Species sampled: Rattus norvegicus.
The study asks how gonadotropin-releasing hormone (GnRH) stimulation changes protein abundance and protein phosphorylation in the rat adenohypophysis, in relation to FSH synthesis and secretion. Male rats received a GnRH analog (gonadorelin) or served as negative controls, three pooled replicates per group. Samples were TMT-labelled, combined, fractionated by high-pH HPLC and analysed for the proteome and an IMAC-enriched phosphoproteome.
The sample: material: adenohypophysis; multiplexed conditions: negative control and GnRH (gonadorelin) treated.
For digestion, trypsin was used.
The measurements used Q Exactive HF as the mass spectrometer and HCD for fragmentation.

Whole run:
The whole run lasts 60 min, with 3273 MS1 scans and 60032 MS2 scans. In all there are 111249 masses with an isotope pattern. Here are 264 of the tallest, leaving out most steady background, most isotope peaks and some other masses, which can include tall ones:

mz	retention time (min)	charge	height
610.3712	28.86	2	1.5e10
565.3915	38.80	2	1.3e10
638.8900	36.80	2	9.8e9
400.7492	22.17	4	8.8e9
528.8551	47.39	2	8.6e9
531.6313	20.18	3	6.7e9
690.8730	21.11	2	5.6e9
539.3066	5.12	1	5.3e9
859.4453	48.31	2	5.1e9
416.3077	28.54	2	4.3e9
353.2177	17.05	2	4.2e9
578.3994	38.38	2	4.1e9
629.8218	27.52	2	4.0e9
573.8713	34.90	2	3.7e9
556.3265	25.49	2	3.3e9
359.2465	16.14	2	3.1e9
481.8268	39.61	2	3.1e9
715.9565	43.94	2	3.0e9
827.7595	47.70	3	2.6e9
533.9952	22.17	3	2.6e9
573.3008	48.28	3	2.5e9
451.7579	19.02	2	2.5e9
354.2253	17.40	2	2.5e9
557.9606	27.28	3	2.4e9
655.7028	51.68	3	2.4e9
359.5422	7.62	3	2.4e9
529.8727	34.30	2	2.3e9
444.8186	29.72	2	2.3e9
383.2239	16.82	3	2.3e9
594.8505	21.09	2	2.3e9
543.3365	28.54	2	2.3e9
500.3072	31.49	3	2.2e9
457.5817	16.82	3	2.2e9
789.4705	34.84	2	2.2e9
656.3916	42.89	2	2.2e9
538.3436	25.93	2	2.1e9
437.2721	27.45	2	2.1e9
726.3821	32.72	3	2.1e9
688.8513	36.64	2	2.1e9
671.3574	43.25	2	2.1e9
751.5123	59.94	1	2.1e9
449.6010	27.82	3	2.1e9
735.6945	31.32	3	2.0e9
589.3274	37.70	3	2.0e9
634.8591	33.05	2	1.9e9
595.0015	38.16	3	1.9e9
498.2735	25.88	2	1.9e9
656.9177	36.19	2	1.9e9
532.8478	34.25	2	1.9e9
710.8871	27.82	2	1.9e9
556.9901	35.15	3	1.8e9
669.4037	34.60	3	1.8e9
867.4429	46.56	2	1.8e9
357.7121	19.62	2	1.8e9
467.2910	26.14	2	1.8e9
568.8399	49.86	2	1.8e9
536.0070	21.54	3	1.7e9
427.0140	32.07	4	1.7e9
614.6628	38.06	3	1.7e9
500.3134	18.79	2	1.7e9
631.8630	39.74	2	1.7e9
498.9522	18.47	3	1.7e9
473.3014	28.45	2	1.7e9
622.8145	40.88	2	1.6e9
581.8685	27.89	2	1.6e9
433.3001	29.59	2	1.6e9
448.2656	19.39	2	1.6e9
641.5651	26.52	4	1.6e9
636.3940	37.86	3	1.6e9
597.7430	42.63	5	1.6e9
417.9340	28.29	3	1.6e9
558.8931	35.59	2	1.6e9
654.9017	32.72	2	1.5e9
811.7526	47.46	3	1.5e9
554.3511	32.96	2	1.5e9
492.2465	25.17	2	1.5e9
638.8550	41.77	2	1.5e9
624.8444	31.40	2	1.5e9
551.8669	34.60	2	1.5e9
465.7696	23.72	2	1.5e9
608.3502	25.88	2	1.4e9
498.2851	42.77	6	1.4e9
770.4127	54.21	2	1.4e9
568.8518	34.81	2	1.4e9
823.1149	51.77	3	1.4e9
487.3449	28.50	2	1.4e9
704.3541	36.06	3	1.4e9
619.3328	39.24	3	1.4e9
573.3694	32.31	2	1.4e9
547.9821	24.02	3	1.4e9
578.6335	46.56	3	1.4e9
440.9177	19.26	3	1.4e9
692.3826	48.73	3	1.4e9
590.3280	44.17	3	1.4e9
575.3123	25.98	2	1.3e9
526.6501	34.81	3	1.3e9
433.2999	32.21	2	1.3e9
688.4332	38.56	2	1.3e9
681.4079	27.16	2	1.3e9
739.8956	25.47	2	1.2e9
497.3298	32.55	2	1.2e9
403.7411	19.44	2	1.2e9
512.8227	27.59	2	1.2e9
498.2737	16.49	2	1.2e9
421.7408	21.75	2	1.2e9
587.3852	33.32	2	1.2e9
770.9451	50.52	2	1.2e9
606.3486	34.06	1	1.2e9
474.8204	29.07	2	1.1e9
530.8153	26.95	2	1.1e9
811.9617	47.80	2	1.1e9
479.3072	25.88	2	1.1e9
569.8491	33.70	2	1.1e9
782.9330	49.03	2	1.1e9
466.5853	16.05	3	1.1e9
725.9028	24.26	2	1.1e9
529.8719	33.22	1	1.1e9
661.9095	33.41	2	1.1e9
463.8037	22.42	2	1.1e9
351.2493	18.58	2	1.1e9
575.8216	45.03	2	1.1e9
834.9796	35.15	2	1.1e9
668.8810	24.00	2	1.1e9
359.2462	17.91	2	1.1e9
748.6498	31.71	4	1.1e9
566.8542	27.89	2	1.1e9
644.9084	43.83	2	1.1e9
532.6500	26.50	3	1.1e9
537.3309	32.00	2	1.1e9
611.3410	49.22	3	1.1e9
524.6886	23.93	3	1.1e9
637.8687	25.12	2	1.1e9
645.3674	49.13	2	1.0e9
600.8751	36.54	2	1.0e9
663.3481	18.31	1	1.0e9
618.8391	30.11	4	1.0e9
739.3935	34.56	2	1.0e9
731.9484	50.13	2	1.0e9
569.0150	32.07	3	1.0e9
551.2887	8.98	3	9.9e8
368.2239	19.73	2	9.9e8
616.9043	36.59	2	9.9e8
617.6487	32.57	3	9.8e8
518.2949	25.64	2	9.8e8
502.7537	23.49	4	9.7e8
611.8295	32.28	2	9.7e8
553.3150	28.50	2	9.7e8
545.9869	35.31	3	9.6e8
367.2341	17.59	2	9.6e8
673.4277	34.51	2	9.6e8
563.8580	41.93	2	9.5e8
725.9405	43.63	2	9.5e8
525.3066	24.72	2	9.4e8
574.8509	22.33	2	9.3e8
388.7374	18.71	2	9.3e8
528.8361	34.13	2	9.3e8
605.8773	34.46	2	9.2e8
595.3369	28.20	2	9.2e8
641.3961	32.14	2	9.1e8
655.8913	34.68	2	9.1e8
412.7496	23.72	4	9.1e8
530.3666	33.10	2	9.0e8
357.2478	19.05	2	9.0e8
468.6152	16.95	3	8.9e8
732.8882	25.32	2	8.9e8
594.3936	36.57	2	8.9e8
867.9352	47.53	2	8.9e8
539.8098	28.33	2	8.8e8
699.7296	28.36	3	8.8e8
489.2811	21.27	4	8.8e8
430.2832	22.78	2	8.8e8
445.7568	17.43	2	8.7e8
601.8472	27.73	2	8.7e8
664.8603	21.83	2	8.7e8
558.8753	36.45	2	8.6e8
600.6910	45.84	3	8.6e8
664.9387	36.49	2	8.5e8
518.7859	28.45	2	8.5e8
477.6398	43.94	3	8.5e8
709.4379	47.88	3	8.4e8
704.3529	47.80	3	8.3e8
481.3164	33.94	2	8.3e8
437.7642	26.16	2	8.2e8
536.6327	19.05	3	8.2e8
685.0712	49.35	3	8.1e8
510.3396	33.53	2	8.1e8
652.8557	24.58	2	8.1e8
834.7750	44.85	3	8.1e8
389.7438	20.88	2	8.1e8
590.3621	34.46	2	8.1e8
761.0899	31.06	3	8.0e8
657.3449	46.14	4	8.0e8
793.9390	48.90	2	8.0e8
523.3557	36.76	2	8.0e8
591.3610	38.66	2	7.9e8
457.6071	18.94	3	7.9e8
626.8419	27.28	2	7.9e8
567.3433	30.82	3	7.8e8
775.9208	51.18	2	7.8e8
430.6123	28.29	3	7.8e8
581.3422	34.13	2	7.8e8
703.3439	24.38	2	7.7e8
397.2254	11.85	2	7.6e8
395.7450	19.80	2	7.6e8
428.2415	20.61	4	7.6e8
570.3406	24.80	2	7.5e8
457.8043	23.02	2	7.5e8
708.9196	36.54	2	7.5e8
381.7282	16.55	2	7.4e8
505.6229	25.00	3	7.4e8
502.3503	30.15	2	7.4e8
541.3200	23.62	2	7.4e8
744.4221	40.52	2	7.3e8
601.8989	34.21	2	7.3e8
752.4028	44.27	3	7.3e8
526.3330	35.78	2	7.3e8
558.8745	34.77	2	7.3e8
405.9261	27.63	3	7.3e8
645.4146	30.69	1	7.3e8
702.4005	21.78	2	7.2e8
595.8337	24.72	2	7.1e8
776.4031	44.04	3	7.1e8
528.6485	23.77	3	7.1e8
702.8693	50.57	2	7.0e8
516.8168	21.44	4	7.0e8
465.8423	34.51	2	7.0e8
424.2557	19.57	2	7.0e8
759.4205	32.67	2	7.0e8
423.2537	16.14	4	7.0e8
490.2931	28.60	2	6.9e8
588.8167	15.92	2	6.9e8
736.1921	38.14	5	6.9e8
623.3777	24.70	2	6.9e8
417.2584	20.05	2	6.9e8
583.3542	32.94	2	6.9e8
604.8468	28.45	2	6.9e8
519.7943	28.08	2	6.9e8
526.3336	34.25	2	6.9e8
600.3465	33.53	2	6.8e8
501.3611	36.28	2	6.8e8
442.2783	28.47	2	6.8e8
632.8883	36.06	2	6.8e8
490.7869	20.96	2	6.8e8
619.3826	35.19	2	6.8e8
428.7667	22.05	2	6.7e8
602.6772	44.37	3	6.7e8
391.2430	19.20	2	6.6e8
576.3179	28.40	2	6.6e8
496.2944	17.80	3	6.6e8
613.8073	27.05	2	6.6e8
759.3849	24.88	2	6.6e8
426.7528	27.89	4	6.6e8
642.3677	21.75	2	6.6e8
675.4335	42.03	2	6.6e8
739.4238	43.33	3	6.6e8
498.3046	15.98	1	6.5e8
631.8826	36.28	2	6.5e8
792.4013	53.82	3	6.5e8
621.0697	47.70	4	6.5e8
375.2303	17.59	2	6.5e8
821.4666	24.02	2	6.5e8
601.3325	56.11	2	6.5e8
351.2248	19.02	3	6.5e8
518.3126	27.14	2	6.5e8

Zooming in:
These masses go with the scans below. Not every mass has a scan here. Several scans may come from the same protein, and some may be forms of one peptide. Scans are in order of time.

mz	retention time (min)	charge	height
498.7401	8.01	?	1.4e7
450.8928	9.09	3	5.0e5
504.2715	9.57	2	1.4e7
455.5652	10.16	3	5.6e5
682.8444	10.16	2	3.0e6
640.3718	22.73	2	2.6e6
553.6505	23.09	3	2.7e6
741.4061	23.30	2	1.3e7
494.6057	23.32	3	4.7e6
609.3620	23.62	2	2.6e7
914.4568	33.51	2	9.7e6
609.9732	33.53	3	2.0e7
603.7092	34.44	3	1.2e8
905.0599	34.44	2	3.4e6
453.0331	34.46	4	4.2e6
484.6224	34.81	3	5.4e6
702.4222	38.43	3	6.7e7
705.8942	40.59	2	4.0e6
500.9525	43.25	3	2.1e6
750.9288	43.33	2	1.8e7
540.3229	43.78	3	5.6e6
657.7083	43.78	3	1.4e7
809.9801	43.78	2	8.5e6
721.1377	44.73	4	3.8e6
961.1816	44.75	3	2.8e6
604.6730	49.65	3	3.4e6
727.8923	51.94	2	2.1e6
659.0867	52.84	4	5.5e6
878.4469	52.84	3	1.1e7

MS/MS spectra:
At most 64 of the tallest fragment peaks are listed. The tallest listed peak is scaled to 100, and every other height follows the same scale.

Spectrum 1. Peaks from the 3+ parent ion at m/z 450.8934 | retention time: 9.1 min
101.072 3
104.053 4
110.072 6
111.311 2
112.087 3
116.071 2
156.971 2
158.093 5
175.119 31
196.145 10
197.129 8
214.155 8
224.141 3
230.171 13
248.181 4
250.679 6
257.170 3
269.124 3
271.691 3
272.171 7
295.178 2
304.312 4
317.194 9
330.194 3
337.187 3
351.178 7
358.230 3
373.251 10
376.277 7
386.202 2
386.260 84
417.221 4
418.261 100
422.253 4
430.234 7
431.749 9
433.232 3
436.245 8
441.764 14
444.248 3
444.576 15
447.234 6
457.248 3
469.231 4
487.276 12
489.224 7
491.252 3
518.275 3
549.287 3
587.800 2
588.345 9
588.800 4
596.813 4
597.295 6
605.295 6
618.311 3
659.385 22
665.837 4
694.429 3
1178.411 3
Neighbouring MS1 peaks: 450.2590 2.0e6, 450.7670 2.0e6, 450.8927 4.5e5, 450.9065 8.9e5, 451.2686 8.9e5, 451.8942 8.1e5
What it could be: {"(tmt)-QEMQSAGSQR": 0.90}
From: Heterogeneous nuclear ribonucleoprotein A3 (Hnrnpa3, Q6URK4)
Fragment matches:
  101.072 immonium Q
  104.053 immonium M
  112.087 immonium R-NH3
  158.093 y(1)-NH3
  175.119 y(1)
  230.171 intact tag
  358.230 b(1)
  447.234 y(4)
  487.276 b(2)
  518.275 y(5)
  605.295 y(6)
  618.311 b(3)

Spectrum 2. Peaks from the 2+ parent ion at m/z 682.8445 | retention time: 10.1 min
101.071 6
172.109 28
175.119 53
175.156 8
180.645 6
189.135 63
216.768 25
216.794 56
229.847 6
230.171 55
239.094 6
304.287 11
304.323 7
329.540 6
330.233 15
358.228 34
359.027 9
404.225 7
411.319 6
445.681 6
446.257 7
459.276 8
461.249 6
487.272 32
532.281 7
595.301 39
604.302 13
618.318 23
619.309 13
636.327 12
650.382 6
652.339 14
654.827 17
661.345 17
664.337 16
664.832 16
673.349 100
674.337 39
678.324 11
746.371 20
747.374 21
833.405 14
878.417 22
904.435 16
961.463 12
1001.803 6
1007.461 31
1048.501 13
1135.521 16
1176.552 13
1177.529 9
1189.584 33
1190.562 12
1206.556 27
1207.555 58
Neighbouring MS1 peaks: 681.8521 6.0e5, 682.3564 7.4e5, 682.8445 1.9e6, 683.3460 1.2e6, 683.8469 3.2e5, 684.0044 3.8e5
Relative to scan 1, this peptide measures about 14.02 Da heavier. Shared peaks include that scan's b(1), b(2) and b(3). Moved by the same mass: scan 1's y(1) to 189.135, y(4) to 461.249, y(5) to 532.281, y(6) to 619.309.
What it could be: {"(tmt)-QEMQSAGSQR(me)": 0.90}
From: Heterogeneous nuclear ribonucleoprotein A3 (Hnrnpa3, Q6URK4)
Fragment matches:
  101.071 immonium Q
  172.109 y(1)-NH3
  189.135 y(1)
  230.171 intact tag
  330.233 a(1)
  358.228 b(1)
  404.225 y(3)
  459.276 a(2)
  461.249 y(4)
  487.272 b(2)
  532.281 y(5)
  618.318 b(3)
  619.309 y(6)
  674.337 precursor-NH3++
  746.371 b(4)
  747.374 y(7)
  833.405 b(5)
  878.417 y(8)
  904.435 b(6)
  961.463 b(7)
  1007.461 y(9)
  1048.501 b(8)
  1176.552 b(9)

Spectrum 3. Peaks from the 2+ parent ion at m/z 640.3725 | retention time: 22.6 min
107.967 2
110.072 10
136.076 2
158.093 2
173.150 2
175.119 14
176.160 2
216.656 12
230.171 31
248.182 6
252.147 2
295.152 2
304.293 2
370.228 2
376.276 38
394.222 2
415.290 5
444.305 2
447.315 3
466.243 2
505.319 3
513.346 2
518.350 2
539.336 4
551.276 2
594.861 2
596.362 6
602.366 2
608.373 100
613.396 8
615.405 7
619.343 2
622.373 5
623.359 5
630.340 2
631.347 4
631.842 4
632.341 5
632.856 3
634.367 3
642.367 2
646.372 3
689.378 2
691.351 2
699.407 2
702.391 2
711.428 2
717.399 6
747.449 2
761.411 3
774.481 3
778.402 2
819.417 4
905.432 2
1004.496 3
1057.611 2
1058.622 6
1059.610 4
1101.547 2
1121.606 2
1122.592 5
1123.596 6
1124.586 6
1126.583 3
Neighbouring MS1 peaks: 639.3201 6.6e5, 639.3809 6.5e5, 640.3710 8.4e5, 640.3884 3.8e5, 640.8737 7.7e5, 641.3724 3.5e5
What it could be: {"(tmt)-GM(ox)VIEEK(tmt)": 0.75, "(tmt)-M(ox)VIGEEK(tmt)": 0.15}
The fragments do not clearly separate these candidates.
From: Phosphopantothenate--cysteine ligase (Ppcs, D4A6X7), if the peptide is right
Fragment matches for the first candidate:
  230.171 intact tag
  370.228 b(2)-CH4SO
  376.276 y(1)
  505.319 y(2)
  608.373 precursor-CH4SO++
  634.367 y(3)
  646.372 b(4)
  711.428 b(5)-CH4SO
  747.449 y(4)

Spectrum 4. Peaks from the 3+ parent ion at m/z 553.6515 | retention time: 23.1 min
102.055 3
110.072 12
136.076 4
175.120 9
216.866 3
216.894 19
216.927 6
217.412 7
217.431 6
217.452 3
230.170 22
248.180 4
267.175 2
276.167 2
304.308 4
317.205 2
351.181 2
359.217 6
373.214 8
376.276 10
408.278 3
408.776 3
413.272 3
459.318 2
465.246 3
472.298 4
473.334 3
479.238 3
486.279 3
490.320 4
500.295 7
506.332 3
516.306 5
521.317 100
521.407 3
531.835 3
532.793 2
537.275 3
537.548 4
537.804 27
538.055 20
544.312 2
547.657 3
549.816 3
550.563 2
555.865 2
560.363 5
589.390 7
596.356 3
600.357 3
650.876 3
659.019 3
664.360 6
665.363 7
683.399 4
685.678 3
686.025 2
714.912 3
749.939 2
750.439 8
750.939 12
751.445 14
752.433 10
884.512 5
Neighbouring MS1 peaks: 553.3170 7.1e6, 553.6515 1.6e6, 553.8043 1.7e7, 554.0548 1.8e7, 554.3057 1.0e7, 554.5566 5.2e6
What it could be: no peptide assigned

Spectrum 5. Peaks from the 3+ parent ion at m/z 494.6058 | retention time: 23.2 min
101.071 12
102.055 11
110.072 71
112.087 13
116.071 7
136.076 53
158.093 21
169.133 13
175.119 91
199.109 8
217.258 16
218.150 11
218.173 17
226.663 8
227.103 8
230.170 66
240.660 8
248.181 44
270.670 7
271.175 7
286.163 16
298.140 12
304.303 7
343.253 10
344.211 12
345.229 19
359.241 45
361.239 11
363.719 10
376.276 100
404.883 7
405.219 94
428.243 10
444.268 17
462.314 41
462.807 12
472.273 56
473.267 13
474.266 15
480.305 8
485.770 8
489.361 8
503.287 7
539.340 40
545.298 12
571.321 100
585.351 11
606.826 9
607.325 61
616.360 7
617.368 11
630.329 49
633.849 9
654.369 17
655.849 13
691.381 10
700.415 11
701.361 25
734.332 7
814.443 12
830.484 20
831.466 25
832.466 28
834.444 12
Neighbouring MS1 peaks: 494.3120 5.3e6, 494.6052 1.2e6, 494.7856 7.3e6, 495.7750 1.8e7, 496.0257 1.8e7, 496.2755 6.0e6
What it could be: {"(tmt)-NQLNEDYK(tmt)": 0.99}
From: Ubiquitin carboxyl-terminal hydrolase 48 (Usp48, Q76LT8)
Fragment matches:
  101.071 immonium Q
  102.055 immonium E
  136.076 immonium Y
  230.170 intact tag
  344.211 b(1)
  376.276 y(1)
  472.273 b(2)
  539.340 y(2)
  585.351 b(3)
  654.369 y(3)

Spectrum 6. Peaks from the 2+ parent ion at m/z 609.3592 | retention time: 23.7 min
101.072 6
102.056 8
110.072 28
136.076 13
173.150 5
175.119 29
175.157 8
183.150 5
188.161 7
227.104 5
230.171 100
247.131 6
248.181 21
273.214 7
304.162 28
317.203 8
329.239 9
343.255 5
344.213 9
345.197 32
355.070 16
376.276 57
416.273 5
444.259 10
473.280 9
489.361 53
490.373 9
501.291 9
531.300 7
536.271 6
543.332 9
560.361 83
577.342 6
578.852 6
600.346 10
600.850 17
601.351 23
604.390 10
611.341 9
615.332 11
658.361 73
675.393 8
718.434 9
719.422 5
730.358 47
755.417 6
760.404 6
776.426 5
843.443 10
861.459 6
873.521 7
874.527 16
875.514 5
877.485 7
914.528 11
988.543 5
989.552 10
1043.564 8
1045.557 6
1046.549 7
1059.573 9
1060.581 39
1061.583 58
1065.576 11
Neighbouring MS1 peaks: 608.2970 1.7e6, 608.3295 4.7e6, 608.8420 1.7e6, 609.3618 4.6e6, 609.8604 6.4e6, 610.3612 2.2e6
What it could be: {"(tmt)-DVVDPSK(tmt)": 0.90}
From: Filamin B (Flnb, A0A0G2JXT8)
Fragment matches:
  230.171 intact tag
  317.203 a(1)
  345.197 b(1)
  376.276 y(1)
  416.273 a(2)
  444.259 b(2)
  543.332 b(3)
  560.361 y(3)
  600.346 precursor-H2O++
  600.850 precursor-NH3++
  601.351 precursor-NH3++ isotope
  658.361 b(4)
  675.393 y(4)
  755.417 b(5)
  873.521 y(6)

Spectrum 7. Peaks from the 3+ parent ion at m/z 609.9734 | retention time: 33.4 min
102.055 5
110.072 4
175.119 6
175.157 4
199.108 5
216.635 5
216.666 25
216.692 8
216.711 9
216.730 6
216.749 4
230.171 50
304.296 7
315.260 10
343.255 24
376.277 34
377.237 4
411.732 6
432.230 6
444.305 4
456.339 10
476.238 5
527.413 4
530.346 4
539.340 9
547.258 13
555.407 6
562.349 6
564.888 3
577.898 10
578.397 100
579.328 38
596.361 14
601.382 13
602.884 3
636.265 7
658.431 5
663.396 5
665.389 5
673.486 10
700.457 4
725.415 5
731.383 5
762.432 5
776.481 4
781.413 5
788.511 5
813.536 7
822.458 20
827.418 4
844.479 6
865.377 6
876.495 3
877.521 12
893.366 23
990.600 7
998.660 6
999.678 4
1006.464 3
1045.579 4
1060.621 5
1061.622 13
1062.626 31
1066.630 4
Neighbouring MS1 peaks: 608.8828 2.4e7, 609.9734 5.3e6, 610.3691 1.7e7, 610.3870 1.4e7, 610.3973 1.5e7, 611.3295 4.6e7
What it could be: {"(tmt)-MDC(cam)QEIPEGYK(tmt)": 0.99}
From: Filamin B (Flnb, A0A0G2JXT8)
Fragment matches:
  102.055 immonium E
  230.171 intact tag
  376.277 y(1)
  411.732 y(5)++
  476.238 b(2)
  539.340 y(2)
  579.328 y(3)-NH3
  596.361 y(3)
  636.265 b(3)
  822.458 y(5)
  865.377 a(5)
  893.366 b(5)
  1006.464 b(6)

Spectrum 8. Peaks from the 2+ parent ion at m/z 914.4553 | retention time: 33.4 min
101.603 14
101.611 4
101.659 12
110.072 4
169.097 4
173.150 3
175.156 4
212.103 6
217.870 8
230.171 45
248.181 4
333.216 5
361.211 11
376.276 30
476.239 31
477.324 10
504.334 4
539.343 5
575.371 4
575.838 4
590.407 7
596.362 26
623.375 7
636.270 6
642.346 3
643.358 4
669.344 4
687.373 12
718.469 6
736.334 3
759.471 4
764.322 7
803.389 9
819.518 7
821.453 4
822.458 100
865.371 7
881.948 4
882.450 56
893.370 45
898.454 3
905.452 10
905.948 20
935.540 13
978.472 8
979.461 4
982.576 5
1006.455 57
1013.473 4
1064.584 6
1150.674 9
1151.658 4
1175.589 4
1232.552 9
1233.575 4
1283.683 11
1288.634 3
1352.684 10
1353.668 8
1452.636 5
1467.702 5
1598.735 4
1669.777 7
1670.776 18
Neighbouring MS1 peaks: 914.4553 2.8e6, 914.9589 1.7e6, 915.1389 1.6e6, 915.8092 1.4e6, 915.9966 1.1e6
Same neutral mass as scan 7, at another charge and at about the same time. Shared peaks include that scan's b(2), b(3), b(5), b(6), y(1), y(2), y(3) and y(5).
What it could be: {"(tmt)-MDC(cam)QEIPEGYK(tmt)": 0.99}
From: Filamin B (Flnb, A0A0G2JXT8)
Fragment matches:
  230.171 intact tag
  333.216 a(1)
  361.211 b(1)
  376.276 y(1)
  476.239 b(2)
  539.343 y(2)
  596.362 y(3)
  636.270 b(3)
  736.334 a(4)
  764.322 b(4)
  822.458 y(5)
  865.371 a(5)
  893.370 b(5)
  905.452 precursor-H2O++
  905.948 precursor-NH3++
  935.540 y(6)
  1006.455 b(6)
  1064.584 y(7)
  1232.552 b(8)
  1352.684 y(9)
  1452.636 b(10)
  1467.702 y(10)

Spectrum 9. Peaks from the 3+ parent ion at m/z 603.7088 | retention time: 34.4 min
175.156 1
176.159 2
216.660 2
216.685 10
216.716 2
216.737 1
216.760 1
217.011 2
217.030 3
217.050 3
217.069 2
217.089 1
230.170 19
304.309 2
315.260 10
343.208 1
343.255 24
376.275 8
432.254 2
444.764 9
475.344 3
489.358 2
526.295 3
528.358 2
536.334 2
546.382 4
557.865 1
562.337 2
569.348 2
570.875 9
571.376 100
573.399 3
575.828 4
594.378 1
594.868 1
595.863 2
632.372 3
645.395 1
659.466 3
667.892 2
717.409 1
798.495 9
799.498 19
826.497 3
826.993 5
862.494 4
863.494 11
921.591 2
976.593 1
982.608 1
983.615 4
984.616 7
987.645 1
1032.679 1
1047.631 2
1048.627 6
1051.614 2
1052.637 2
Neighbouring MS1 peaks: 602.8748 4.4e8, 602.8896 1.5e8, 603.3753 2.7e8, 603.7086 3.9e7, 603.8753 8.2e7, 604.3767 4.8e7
What it could be: {"(tmt)-EK(tmt)GDYVLAVK(tmt)": 0.90}
From: Filamin B (Flnb, A0A0G2JXT8)
Fragment matches:
  230.170 intact tag
  376.275 y(1)
  444.764 b(4)++
  475.344 y(2)
  526.295 b(5)++
  546.382 y(3)
  575.828 b(6)++
  632.372 b(7)++
  659.466 y(4)
  667.892 b(8)++
  921.591 y(6)

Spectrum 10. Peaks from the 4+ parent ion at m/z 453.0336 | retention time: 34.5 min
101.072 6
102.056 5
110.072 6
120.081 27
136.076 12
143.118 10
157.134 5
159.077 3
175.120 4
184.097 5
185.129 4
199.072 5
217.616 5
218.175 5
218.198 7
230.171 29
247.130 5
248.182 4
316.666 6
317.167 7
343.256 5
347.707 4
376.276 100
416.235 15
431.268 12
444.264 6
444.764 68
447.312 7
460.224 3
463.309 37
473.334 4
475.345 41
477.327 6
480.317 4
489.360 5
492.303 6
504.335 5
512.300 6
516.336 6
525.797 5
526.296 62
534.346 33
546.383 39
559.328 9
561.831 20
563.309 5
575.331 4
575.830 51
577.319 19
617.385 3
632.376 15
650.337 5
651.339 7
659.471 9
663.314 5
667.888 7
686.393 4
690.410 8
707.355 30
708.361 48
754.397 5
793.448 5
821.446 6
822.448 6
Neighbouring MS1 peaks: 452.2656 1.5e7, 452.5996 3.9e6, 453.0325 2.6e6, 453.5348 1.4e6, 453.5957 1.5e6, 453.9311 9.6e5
Same neutral mass as scan 9, in a different charge state and at about the same time. Recurring here: scan 9's b(5)++, b(6)++, b(7)++, b(8)++, y(1), y(2), y(3) and y(4).
What it could be: {"(tmt)-EK(tmt)GDYVLAVK(tmt)": 0.99}
From: Filamin B (Flnb, A0A0G2JXT8)
Fragment matches:
  102.056 immonium E
  136.076 immonium Y
  157.134 int LA-CO
  185.129 int LA
  230.171 intact tag
  376.276 y(1)
  444.764 b(4)++
  475.345 y(2)
  526.296 b(5)++
  546.383 y(3)
  575.830 b(6)++
  632.376 b(7)++
  659.471 y(4)
  667.888 b(8)++

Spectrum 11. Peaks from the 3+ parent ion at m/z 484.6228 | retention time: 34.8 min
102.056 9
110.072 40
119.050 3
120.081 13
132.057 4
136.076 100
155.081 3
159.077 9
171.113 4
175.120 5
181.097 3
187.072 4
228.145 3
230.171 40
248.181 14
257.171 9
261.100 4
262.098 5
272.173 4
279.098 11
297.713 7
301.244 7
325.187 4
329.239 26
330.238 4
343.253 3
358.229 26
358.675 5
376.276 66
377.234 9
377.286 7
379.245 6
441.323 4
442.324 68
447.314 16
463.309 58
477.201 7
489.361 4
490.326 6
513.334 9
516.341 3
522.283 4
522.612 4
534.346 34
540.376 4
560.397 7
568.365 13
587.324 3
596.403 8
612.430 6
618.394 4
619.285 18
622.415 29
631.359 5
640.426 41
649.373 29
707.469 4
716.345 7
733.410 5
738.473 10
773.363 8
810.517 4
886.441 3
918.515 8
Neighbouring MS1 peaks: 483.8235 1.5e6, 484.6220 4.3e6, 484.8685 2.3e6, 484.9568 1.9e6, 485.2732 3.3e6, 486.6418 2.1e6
What it could be: {"(tmt)-VLPTYDASK(tmt)": 0.99}
From: Filamin B (Flnb, A0A0G2JXT8)
Fragment matches:
  136.076 immonium Y
  159.077 int AS
  187.072 int DA
  230.171 intact tag
  279.098 int YD
  301.244 a(1)
  325.187 y(4)++
  329.239 b(1)
  376.276 y(1)
  442.324 b(2)
  463.309 y(2)
  477.201 int PTYD
  516.341 y(3)-H2O
  534.346 y(3)
  612.430 a(4)
  622.415 b(4)-H2O
  631.359 y(4)-H2O
  640.426 b(4)
  649.373 y(4)
  918.515 b(6)

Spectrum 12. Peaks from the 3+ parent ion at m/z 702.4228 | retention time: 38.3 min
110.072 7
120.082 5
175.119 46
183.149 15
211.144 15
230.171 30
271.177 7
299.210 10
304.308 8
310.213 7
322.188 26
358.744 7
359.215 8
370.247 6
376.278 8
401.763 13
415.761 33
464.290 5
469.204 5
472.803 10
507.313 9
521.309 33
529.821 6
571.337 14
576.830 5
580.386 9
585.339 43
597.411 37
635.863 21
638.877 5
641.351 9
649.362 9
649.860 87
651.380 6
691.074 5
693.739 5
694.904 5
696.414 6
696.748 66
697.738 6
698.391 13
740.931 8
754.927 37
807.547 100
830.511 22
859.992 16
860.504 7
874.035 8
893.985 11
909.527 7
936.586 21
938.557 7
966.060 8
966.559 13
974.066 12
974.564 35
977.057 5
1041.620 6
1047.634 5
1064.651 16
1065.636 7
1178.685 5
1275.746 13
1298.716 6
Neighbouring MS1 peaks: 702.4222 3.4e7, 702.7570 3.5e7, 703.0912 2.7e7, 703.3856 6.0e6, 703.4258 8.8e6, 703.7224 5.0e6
What it could be: {"(tmt)-EK(tmt)NPNQEPIPIVLR": 0.99}
From: Rho GTPase activating protein 1 (Arhgap1, A0A0G2JYR5)
Fragment matches:
  175.119 y(1)
  183.149 int PI-CO
  211.144 int PI
  230.171 intact tag
  271.177 y(2)-NH3
  299.210 y(5)++
  310.213 int PIV
  358.744 b(2)++
  359.215 b(1)
  370.247 y(3)-NH3
  415.761 b(3)++
  464.290 b(4)++
  469.204 int PNQE
  521.309 b(5)++
  576.830 b(6)-NH3++
  580.386 y(5)-NH3
  585.339 b(6)++
  597.411 y(5)
  641.351 b(7)-NH3++
  649.860 b(7)++
  696.414 precursor-H2O+++
  696.748 precursor-NH3+++
  698.391 b(8)++
  754.927 b(9)++
  807.547 y(7)
  830.511 b(3)
  859.992 b(11)++
  874.035 y(13)++
  909.527 b(12)++
  936.586 y(8)
  966.060 b(13)++
  966.559 b(13)++ isotope
  1041.620 b(5)
  1047.634 y(9)-NH3
  1064.651 y(9)
  1178.685 y(10)
  1275.746 y(11)
  1298.716 b(7)

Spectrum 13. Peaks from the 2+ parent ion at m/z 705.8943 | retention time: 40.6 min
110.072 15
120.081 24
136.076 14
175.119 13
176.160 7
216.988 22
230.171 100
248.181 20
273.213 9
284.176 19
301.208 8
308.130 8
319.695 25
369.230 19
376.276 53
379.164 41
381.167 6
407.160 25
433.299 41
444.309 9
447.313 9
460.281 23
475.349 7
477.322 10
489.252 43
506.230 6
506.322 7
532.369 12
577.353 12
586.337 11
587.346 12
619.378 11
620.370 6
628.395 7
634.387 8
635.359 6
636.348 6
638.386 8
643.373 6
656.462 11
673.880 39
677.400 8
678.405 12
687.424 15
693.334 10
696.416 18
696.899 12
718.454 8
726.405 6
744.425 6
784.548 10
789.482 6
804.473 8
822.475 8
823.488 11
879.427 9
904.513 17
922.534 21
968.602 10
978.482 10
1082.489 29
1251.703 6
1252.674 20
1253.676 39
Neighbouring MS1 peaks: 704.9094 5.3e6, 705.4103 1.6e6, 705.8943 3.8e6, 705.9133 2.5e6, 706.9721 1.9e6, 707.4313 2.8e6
What it could be: {"(tmt)-GSDGFWVGK(tmt)": 0.99}
From: Ubiquitin carboxyl-terminal hydrolase 48 (Usp48, Q76LT8)
Fragment matches:
  120.081 immonium F
  230.171 intact tag
  376.276 y(1)
  407.160 int SDGF
  433.299 y(2)
  489.252 b(3)
  532.369 y(3)
  693.334 b(5)
  696.899 precursor-H2O++
  718.454 y(4)
  879.427 b(6)
  922.534 y(6)
  978.482 b(7)

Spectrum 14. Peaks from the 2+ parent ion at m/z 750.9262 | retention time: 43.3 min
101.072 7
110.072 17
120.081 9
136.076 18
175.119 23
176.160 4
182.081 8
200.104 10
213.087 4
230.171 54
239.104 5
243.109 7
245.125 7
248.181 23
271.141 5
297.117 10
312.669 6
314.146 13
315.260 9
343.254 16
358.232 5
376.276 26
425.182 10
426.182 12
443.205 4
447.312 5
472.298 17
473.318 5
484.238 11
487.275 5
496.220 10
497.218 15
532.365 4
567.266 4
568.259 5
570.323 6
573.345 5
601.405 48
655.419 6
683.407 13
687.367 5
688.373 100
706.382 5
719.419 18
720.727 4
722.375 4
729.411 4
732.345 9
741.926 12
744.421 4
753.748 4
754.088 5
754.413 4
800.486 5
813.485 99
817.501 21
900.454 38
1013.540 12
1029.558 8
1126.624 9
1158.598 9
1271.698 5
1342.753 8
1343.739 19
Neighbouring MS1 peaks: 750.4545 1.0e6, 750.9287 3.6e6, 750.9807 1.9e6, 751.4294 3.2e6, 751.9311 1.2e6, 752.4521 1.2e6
What it could be: {"(tmt)-LETDPDIIISR": 0.99}
From: Phosphopantothenate--cysteine ligase (Ppcs, D4A6X7)
Fragment matches:
  175.119 y(1)
  213.087 int DP
  230.171 intact tag
  245.125 y(2)-NH3
  315.260 a(1)
  343.254 b(1)
  472.298 b(2)
  573.345 b(3)
  601.405 y(5)
  688.373 b(4)
  741.926 precursor-H2O++
  813.485 y(7)
  900.454 b(6)
  1013.540 b(7)
  1029.558 y(9)
  1126.624 b(8)
  1158.598 y(10)

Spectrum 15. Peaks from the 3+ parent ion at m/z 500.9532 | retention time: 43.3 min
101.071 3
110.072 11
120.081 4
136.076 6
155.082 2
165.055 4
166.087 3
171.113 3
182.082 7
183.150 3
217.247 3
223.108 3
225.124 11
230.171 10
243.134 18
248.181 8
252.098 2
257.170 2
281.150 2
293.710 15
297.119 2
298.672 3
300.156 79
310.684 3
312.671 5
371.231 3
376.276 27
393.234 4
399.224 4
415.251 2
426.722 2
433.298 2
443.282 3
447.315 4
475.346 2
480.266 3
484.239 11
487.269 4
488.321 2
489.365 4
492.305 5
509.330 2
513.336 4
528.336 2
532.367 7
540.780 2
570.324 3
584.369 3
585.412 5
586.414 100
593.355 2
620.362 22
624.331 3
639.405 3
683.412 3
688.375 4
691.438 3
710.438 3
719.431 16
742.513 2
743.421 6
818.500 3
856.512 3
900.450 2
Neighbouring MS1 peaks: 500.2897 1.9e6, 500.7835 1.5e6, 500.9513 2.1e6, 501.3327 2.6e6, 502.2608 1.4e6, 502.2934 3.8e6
What it could be: {"(tmt)-LETDPDIIISR": 0.55, "(tmt)-YGVASTC(cam)RK(tmt) selected as M+1": 0.10}
The fragments do not clearly separate these candidates.
From: Phosphopantothenate--cysteine ligase (Ppcs, D4A6X7), if the peptide is right
Fragment matches for the first candidate:
  230.171 intact tag
  488.321 y(4)
  584.369 y(5)-NH3
  688.375 b(4)
  900.450 b(6)

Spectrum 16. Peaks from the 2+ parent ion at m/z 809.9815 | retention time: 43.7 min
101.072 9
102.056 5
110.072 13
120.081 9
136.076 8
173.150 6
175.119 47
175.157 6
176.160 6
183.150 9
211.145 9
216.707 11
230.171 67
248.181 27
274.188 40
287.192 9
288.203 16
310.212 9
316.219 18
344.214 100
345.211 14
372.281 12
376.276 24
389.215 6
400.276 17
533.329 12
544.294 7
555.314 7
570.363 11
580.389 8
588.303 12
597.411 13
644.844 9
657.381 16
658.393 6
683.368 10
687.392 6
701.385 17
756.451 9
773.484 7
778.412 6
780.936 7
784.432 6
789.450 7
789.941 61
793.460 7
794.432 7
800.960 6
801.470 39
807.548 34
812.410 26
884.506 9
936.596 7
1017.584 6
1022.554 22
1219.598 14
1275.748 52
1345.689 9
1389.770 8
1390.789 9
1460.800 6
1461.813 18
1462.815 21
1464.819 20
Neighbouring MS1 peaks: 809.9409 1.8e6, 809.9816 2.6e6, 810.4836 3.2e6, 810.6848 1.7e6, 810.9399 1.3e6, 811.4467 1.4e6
Compared with scan 12, this peptide measures about 486.30 Da lighter. Shared peaks include scan 12's y(1), y(5), y(7), y(8) and y(11). Moved by the same mass: scan 12's b(3) to 344.214 (b(1) here), b(5) to 555.314 (b(3) here), b(7) to 812.410 (b(5) here).
What it could be: {"(tmt)-NPNQEPIPIVLR": 0.99}
From: Rho GTPase activating protein 1 (Arhgap1, A0A0G2JYR5)
Fragment matches:
  101.072 immonium Q
  102.056 immonium E
  175.119 y(1)
  230.171 intact tag
  288.203 y(2)
  310.212 int PIV
  316.219 a(1)
  344.214 b(1)
  555.314 b(3)
  580.389 y(5)-NH3
  597.411 y(5)
  683.368 b(4)
  801.470 precursor-NH3++
  807.548 y(7)
  812.410 b(5)
  936.596 y(8)
  1022.554 b(7)
  1275.748 y(11)

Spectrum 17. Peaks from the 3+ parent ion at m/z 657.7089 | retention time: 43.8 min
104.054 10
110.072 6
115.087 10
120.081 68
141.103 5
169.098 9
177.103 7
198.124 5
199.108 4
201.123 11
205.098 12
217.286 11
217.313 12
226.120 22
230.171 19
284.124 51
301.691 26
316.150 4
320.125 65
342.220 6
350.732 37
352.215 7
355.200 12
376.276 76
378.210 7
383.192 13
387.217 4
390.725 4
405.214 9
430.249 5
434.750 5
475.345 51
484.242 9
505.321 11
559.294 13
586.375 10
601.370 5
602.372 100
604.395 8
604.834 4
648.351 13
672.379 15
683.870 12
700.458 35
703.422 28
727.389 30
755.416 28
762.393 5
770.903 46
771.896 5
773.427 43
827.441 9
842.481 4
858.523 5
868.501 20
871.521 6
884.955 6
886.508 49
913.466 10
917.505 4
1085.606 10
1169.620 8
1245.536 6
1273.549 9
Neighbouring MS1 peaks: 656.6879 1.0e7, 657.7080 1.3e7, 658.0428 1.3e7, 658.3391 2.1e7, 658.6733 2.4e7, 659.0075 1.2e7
What it could be: {"(tmt)-AEEITIPADVTPEK(tmt)": 0.99}
From: Mitochondrial Rho GTPase 2 (Rhot2, Q7TSA0)
Fragment matches:
  230.171 intact tag
  284.124 int PAD
  301.691 y(3)++
  316.150 int DVT
  352.215 y(4)++
  376.276 y(1)
  383.192 int PADV
  430.249 b(2)
  484.242 int PADVT
  505.321 y(2)
  559.294 b(3)
  602.372 y(3)
  672.379 b(4)
  703.422 y(4)
  755.416 b(5)-H2O
  773.427 b(5)
  827.441 y(13)-NH3++
  868.501 b(6)-H2O
  886.508 b(6)
  1085.606 y(8)
  1169.620 b(9)

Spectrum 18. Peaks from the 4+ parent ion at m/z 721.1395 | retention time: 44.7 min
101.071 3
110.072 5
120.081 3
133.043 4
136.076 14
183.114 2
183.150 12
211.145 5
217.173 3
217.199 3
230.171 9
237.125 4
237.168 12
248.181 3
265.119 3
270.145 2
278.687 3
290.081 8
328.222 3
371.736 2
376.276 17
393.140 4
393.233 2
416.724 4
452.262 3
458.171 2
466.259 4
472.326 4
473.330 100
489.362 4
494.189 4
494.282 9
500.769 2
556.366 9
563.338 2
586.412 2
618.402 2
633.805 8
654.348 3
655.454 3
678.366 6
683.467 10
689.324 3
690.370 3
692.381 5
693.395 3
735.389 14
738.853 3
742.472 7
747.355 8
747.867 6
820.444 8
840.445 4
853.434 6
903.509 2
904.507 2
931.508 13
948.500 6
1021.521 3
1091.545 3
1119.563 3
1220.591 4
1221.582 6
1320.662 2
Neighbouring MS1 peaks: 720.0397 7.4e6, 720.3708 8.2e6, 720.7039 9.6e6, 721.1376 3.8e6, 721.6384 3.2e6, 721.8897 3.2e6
What it could be: {"(tmt)-YTPTQQGNM(ox)QVLVTYGGDPIPK(tmt)": 0.90}
From: Filamin B (Flnb, A0A0G2JXT8)
Fragment matches:
  101.071 immonium Q
  136.076 immonium Y
  183.150 int PI-CO
  211.145 int PI
  230.171 intact tag
  237.125 int TY-CO
  237.168 y(2)++
  265.119 int TY
  376.276 y(1)
  393.140 int YGGD
  393.233 b(1)
  473.330 y(2)
  494.282 b(2)
  563.338 a(3)
  586.412 y(3)
  683.467 y(4)
  692.381 b(4)
  820.444 b(5)
  948.500 b(6)
  1119.563 b(8)
Probable co-eluting peptide: (tmt)-TVEMYPAYTEEELK(tmt), 3+, precursor 721.05. Ions: y(2) 489.362, y(3) 618.402, b(4) 690.370, b(5) 853.434, b(7) 1021.521

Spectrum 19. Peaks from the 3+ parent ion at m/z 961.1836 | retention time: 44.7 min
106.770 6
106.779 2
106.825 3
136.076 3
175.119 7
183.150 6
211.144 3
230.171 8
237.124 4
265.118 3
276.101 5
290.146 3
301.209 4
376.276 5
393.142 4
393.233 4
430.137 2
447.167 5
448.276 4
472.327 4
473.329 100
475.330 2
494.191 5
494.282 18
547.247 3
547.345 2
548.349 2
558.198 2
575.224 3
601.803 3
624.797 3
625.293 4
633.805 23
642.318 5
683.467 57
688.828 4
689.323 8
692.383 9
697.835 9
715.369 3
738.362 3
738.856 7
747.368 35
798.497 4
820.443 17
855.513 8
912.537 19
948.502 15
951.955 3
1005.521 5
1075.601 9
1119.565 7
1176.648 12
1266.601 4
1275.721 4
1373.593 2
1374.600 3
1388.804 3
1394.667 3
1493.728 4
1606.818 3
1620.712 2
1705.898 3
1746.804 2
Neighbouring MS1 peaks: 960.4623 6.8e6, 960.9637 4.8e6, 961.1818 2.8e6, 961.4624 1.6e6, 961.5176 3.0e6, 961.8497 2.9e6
The same neutral mass as scan 18, in a different charge state and at about the same time. Recurring here: scan 18's b(2), b(4), b(5), b(6), b(8), y(1), y(2) and y(4).
What it could be: {"(tmt)-YTPTQQGNM(ox)QVLVTYGGDPIPK(tmt)": 0.99}
From: Filamin B (Flnb, A0A0G2JXT8)
Fragment matches:
  136.076 immonium Y
  183.150 int PI-CO
  211.144 int PI
  230.171 intact tag
  237.124 int TY-CO
  265.118 int TY
  276.101 int M(ox)Q
  376.276 y(1)
  393.142 int YGGD
  393.233 b(1)
  447.167 int QGNM(ox)
  473.329 y(2)
  494.282 b(2)
  683.467 y(4)
  692.383 b(4)
  798.497 y(5)
  820.443 b(5)
  855.513 y(6)
  912.537 y(7)
  948.502 b(6)
  1005.521 b(7)
  1075.601 y(8)
  1119.565 b(8)
  1176.648 y(9)
  1266.601 b(9)
  1275.721 y(10)
  1388.804 y(11)
  1394.667 b(10)
  1493.728 b(11)
  1606.818 b(12)

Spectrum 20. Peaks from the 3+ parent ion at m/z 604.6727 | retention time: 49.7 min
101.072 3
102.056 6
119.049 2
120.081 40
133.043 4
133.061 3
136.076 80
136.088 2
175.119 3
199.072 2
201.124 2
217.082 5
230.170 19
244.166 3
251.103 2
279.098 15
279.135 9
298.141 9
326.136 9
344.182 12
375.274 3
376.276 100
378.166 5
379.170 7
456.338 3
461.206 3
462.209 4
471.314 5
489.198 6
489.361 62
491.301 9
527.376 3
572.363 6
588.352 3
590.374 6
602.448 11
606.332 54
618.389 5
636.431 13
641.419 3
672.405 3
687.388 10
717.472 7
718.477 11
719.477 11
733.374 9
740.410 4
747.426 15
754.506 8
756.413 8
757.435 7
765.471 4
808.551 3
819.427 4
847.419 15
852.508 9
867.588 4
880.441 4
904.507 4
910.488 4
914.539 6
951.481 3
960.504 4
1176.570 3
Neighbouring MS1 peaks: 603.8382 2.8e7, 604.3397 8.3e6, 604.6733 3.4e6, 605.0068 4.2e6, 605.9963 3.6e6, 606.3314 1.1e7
What it could be: {"(tmt)-QLTDC(cam)ISEFLK(tmt)": 0.99}
From: Ubiquitin carboxyl-terminal hydrolase 48 (Usp48, Q76LT8)
Fragment matches:
  101.072 immonium Q
  102.056 immonium E
  120.081 immonium F
  133.043 immonium C(cam)
  230.170 intact tag
  376.276 y(1)
  471.314 b(2)
  489.361 y(2)
  572.363 b(3)
  636.431 y(3)
  687.388 b(4)
  765.471 y(4)
  819.427 a(5)
  847.419 b(5)
  852.508 y(5)
  960.504 b(6)
  1176.570 b(8)

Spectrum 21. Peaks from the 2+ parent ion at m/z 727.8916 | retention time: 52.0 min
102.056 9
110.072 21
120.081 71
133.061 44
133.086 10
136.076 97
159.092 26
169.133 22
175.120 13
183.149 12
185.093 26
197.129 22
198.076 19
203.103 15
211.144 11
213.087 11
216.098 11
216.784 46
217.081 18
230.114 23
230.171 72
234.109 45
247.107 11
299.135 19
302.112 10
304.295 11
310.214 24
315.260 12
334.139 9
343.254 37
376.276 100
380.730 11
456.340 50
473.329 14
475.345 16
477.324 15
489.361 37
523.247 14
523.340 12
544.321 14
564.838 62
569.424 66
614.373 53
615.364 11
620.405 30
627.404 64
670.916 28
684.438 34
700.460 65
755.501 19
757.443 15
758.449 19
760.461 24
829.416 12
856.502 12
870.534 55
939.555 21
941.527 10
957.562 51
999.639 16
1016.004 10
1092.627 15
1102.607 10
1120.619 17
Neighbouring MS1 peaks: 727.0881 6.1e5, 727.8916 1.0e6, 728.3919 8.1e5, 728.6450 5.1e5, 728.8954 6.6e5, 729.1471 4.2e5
What it could be: {"(tmt)-LIIWDSYTTN": 0.99}
From: Guanine nucleotide-binding protein G(I)/G(S)/G(T) subunit beta-2 (Gnb2, P54313) (or a close relative)
Fragment matches:
  133.061 y(1)
  136.076 immonium Y
  159.092 immonium W
  216.098 y(2)-H2O
  217.081 y(2)-NH3
  230.171 intact tag
  234.109 y(2)
  315.260 a(1)
  343.254 b(1)
  456.340 b(2)
  569.424 b(3)
  755.501 b(4)
  870.534 b(5)
  939.555 b(6)-H2O
  957.562 b(6)
  1092.627 a(7)
  1102.607 b(7)-H2O
  1120.619 b(7)

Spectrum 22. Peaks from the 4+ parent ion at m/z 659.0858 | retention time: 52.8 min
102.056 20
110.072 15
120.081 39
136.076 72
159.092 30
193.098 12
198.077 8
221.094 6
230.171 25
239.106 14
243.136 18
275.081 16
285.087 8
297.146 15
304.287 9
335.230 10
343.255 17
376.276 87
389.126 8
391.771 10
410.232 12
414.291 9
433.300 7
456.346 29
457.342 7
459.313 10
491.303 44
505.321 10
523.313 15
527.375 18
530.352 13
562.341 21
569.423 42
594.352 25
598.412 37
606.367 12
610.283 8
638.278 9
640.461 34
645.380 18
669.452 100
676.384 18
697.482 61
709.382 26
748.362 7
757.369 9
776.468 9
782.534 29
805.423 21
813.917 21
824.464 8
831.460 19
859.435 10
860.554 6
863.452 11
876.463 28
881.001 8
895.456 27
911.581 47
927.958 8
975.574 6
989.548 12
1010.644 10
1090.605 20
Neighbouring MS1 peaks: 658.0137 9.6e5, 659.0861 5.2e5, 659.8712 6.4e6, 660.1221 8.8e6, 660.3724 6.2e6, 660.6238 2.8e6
What it could be: {"(tmt)-LLLAGYDDFNC(cam)NIWDAM(ox)K(tmt)": 0.99}
From: Guanine nucleotide-binding protein G(I)/G(S)/G(T) subunit beta-2 (Gnb2, P54313)
Fragment matches:
  120.081 immonium F
  136.076 immonium Y
  159.092 immonium W
  193.098 int GY-CO
  221.094 int GY
  230.171 intact tag
  275.081 int NC(cam)
  343.255 b(1)
  376.276 y(1)
  389.126 int NC(cam)N
  456.346 b(2)
  459.313 y(2)-CH4SO
  523.313 y(2)
  530.352 y(3)-CH4SO
  569.423 b(3)
  594.352 y(3)
  640.461 b(4)
  645.380 y(4)-CH4SO
  697.482 b(5)
  709.382 y(4)
  831.460 y(5)-CH4SO
  860.554 b(6)
  895.456 y(5)
  975.574 b(7)
  1090.605 b(8)

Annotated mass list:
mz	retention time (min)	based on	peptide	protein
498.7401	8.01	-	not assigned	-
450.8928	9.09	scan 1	(tmt)-QEMQSAGSQR	Hnrnpa3
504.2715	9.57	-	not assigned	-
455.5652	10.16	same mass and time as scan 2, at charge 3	(tmt)-QEMQSAGSQR(me)	Hnrnpa3
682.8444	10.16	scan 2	(tmt)-QEMQSAGSQR(me)	Hnrnpa3
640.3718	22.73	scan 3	(tmt)-GM(ox)VIEEK(tmt) (uncertain)	Ppcs, if the peptide is right
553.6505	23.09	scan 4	not assigned	-
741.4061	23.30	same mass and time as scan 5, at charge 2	(tmt)-NQLNEDYK(tmt)	Usp48
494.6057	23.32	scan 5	(tmt)-NQLNEDYK(tmt)	Usp48
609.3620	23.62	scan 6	(tmt)-DVVDPSK(tmt)	Flnb
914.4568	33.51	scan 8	(tmt)-MDC(cam)QEIPEGYK(tmt)	Flnb
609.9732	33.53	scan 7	(tmt)-MDC(cam)QEIPEGYK(tmt)	Flnb
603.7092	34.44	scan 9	(tmt)-EK(tmt)GDYVLAVK(tmt)	Flnb
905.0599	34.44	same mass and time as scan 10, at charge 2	(tmt)-EK(tmt)GDYVLAVK(tmt)	Flnb
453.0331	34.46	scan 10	(tmt)-EK(tmt)GDYVLAVK(tmt)	Flnb
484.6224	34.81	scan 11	(tmt)-VLPTYDASK(tmt)	Flnb
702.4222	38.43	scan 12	(tmt)-EK(tmt)NPNQEPIPIVLR	Arhgap1
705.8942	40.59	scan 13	(tmt)-GSDGFWVGK(tmt)	Usp48
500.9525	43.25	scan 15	(tmt)-LETDPDIIISR (uncertain)	Ppcs, if the peptide is right
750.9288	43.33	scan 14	(tmt)-LETDPDIIISR	Ppcs
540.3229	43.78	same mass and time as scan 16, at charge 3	(tmt)-NPNQEPIPIVLR	Arhgap1
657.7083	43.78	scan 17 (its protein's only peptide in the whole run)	(tmt)-AEEITIPADVTPEK(tmt)	Rhot2 (rests on one peptide)
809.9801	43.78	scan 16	(tmt)-NPNQEPIPIVLR	Arhgap1
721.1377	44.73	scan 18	(tmt)-YTPTQQGNM(ox)QVLVTYGGDPIPK(tmt)	Flnb
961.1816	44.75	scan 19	(tmt)-YTPTQQGNM(ox)QVLVTYGGDPIPK(tmt)	Flnb
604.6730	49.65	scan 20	(tmt)-QLTDC(cam)ISEFLK(tmt)	Usp48
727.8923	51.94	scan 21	(tmt)-LIIWDSYTTN	Gnb2 (or a close relative)
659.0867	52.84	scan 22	(tmt)-LLLAGYDDFNC(cam)NIWDAM(ox)K(tmt)	Gnb2
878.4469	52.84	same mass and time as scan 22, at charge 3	(tmt)-LLLAGYDDFNC(cam)NIWDAM(ox)K(tmt)	Gnb2

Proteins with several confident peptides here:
- Scans 5, 13 and 20: 3 peptides of Ubiquitin carboxyl-terminal hydrolase 48 (Usp48, Q76LT8). These scans cover residues 248-258, 569-576 and 588-596 of its 1036 residues.
- Scans 6, 7, 8, 9, 10, 11, 18 and 19: 5 peptides of Filamin B (Flnb, A0A0G2JXT8). These scans cover residues 910-931, 1417-1423, 1511-1519, 2429-2439 and 2577-2586 of its 2602 residues.
- Scans 12 and 16: 2 peptides of Rho GTPase activating protein 1 (Arhgap1, A0A0G2JYR5). These scans cover residues 347-360 of its 535 residues.
- Scans 21 and 22: 2 peptides of Guanine nucleotide-binding protein G(I)/G(S)/G(T) subunit beta-2 (Gnb2, P54313). These scans cover residues 79-88 and 284-301 of its 340 residues. 1 of the peptides could also come from a close relative.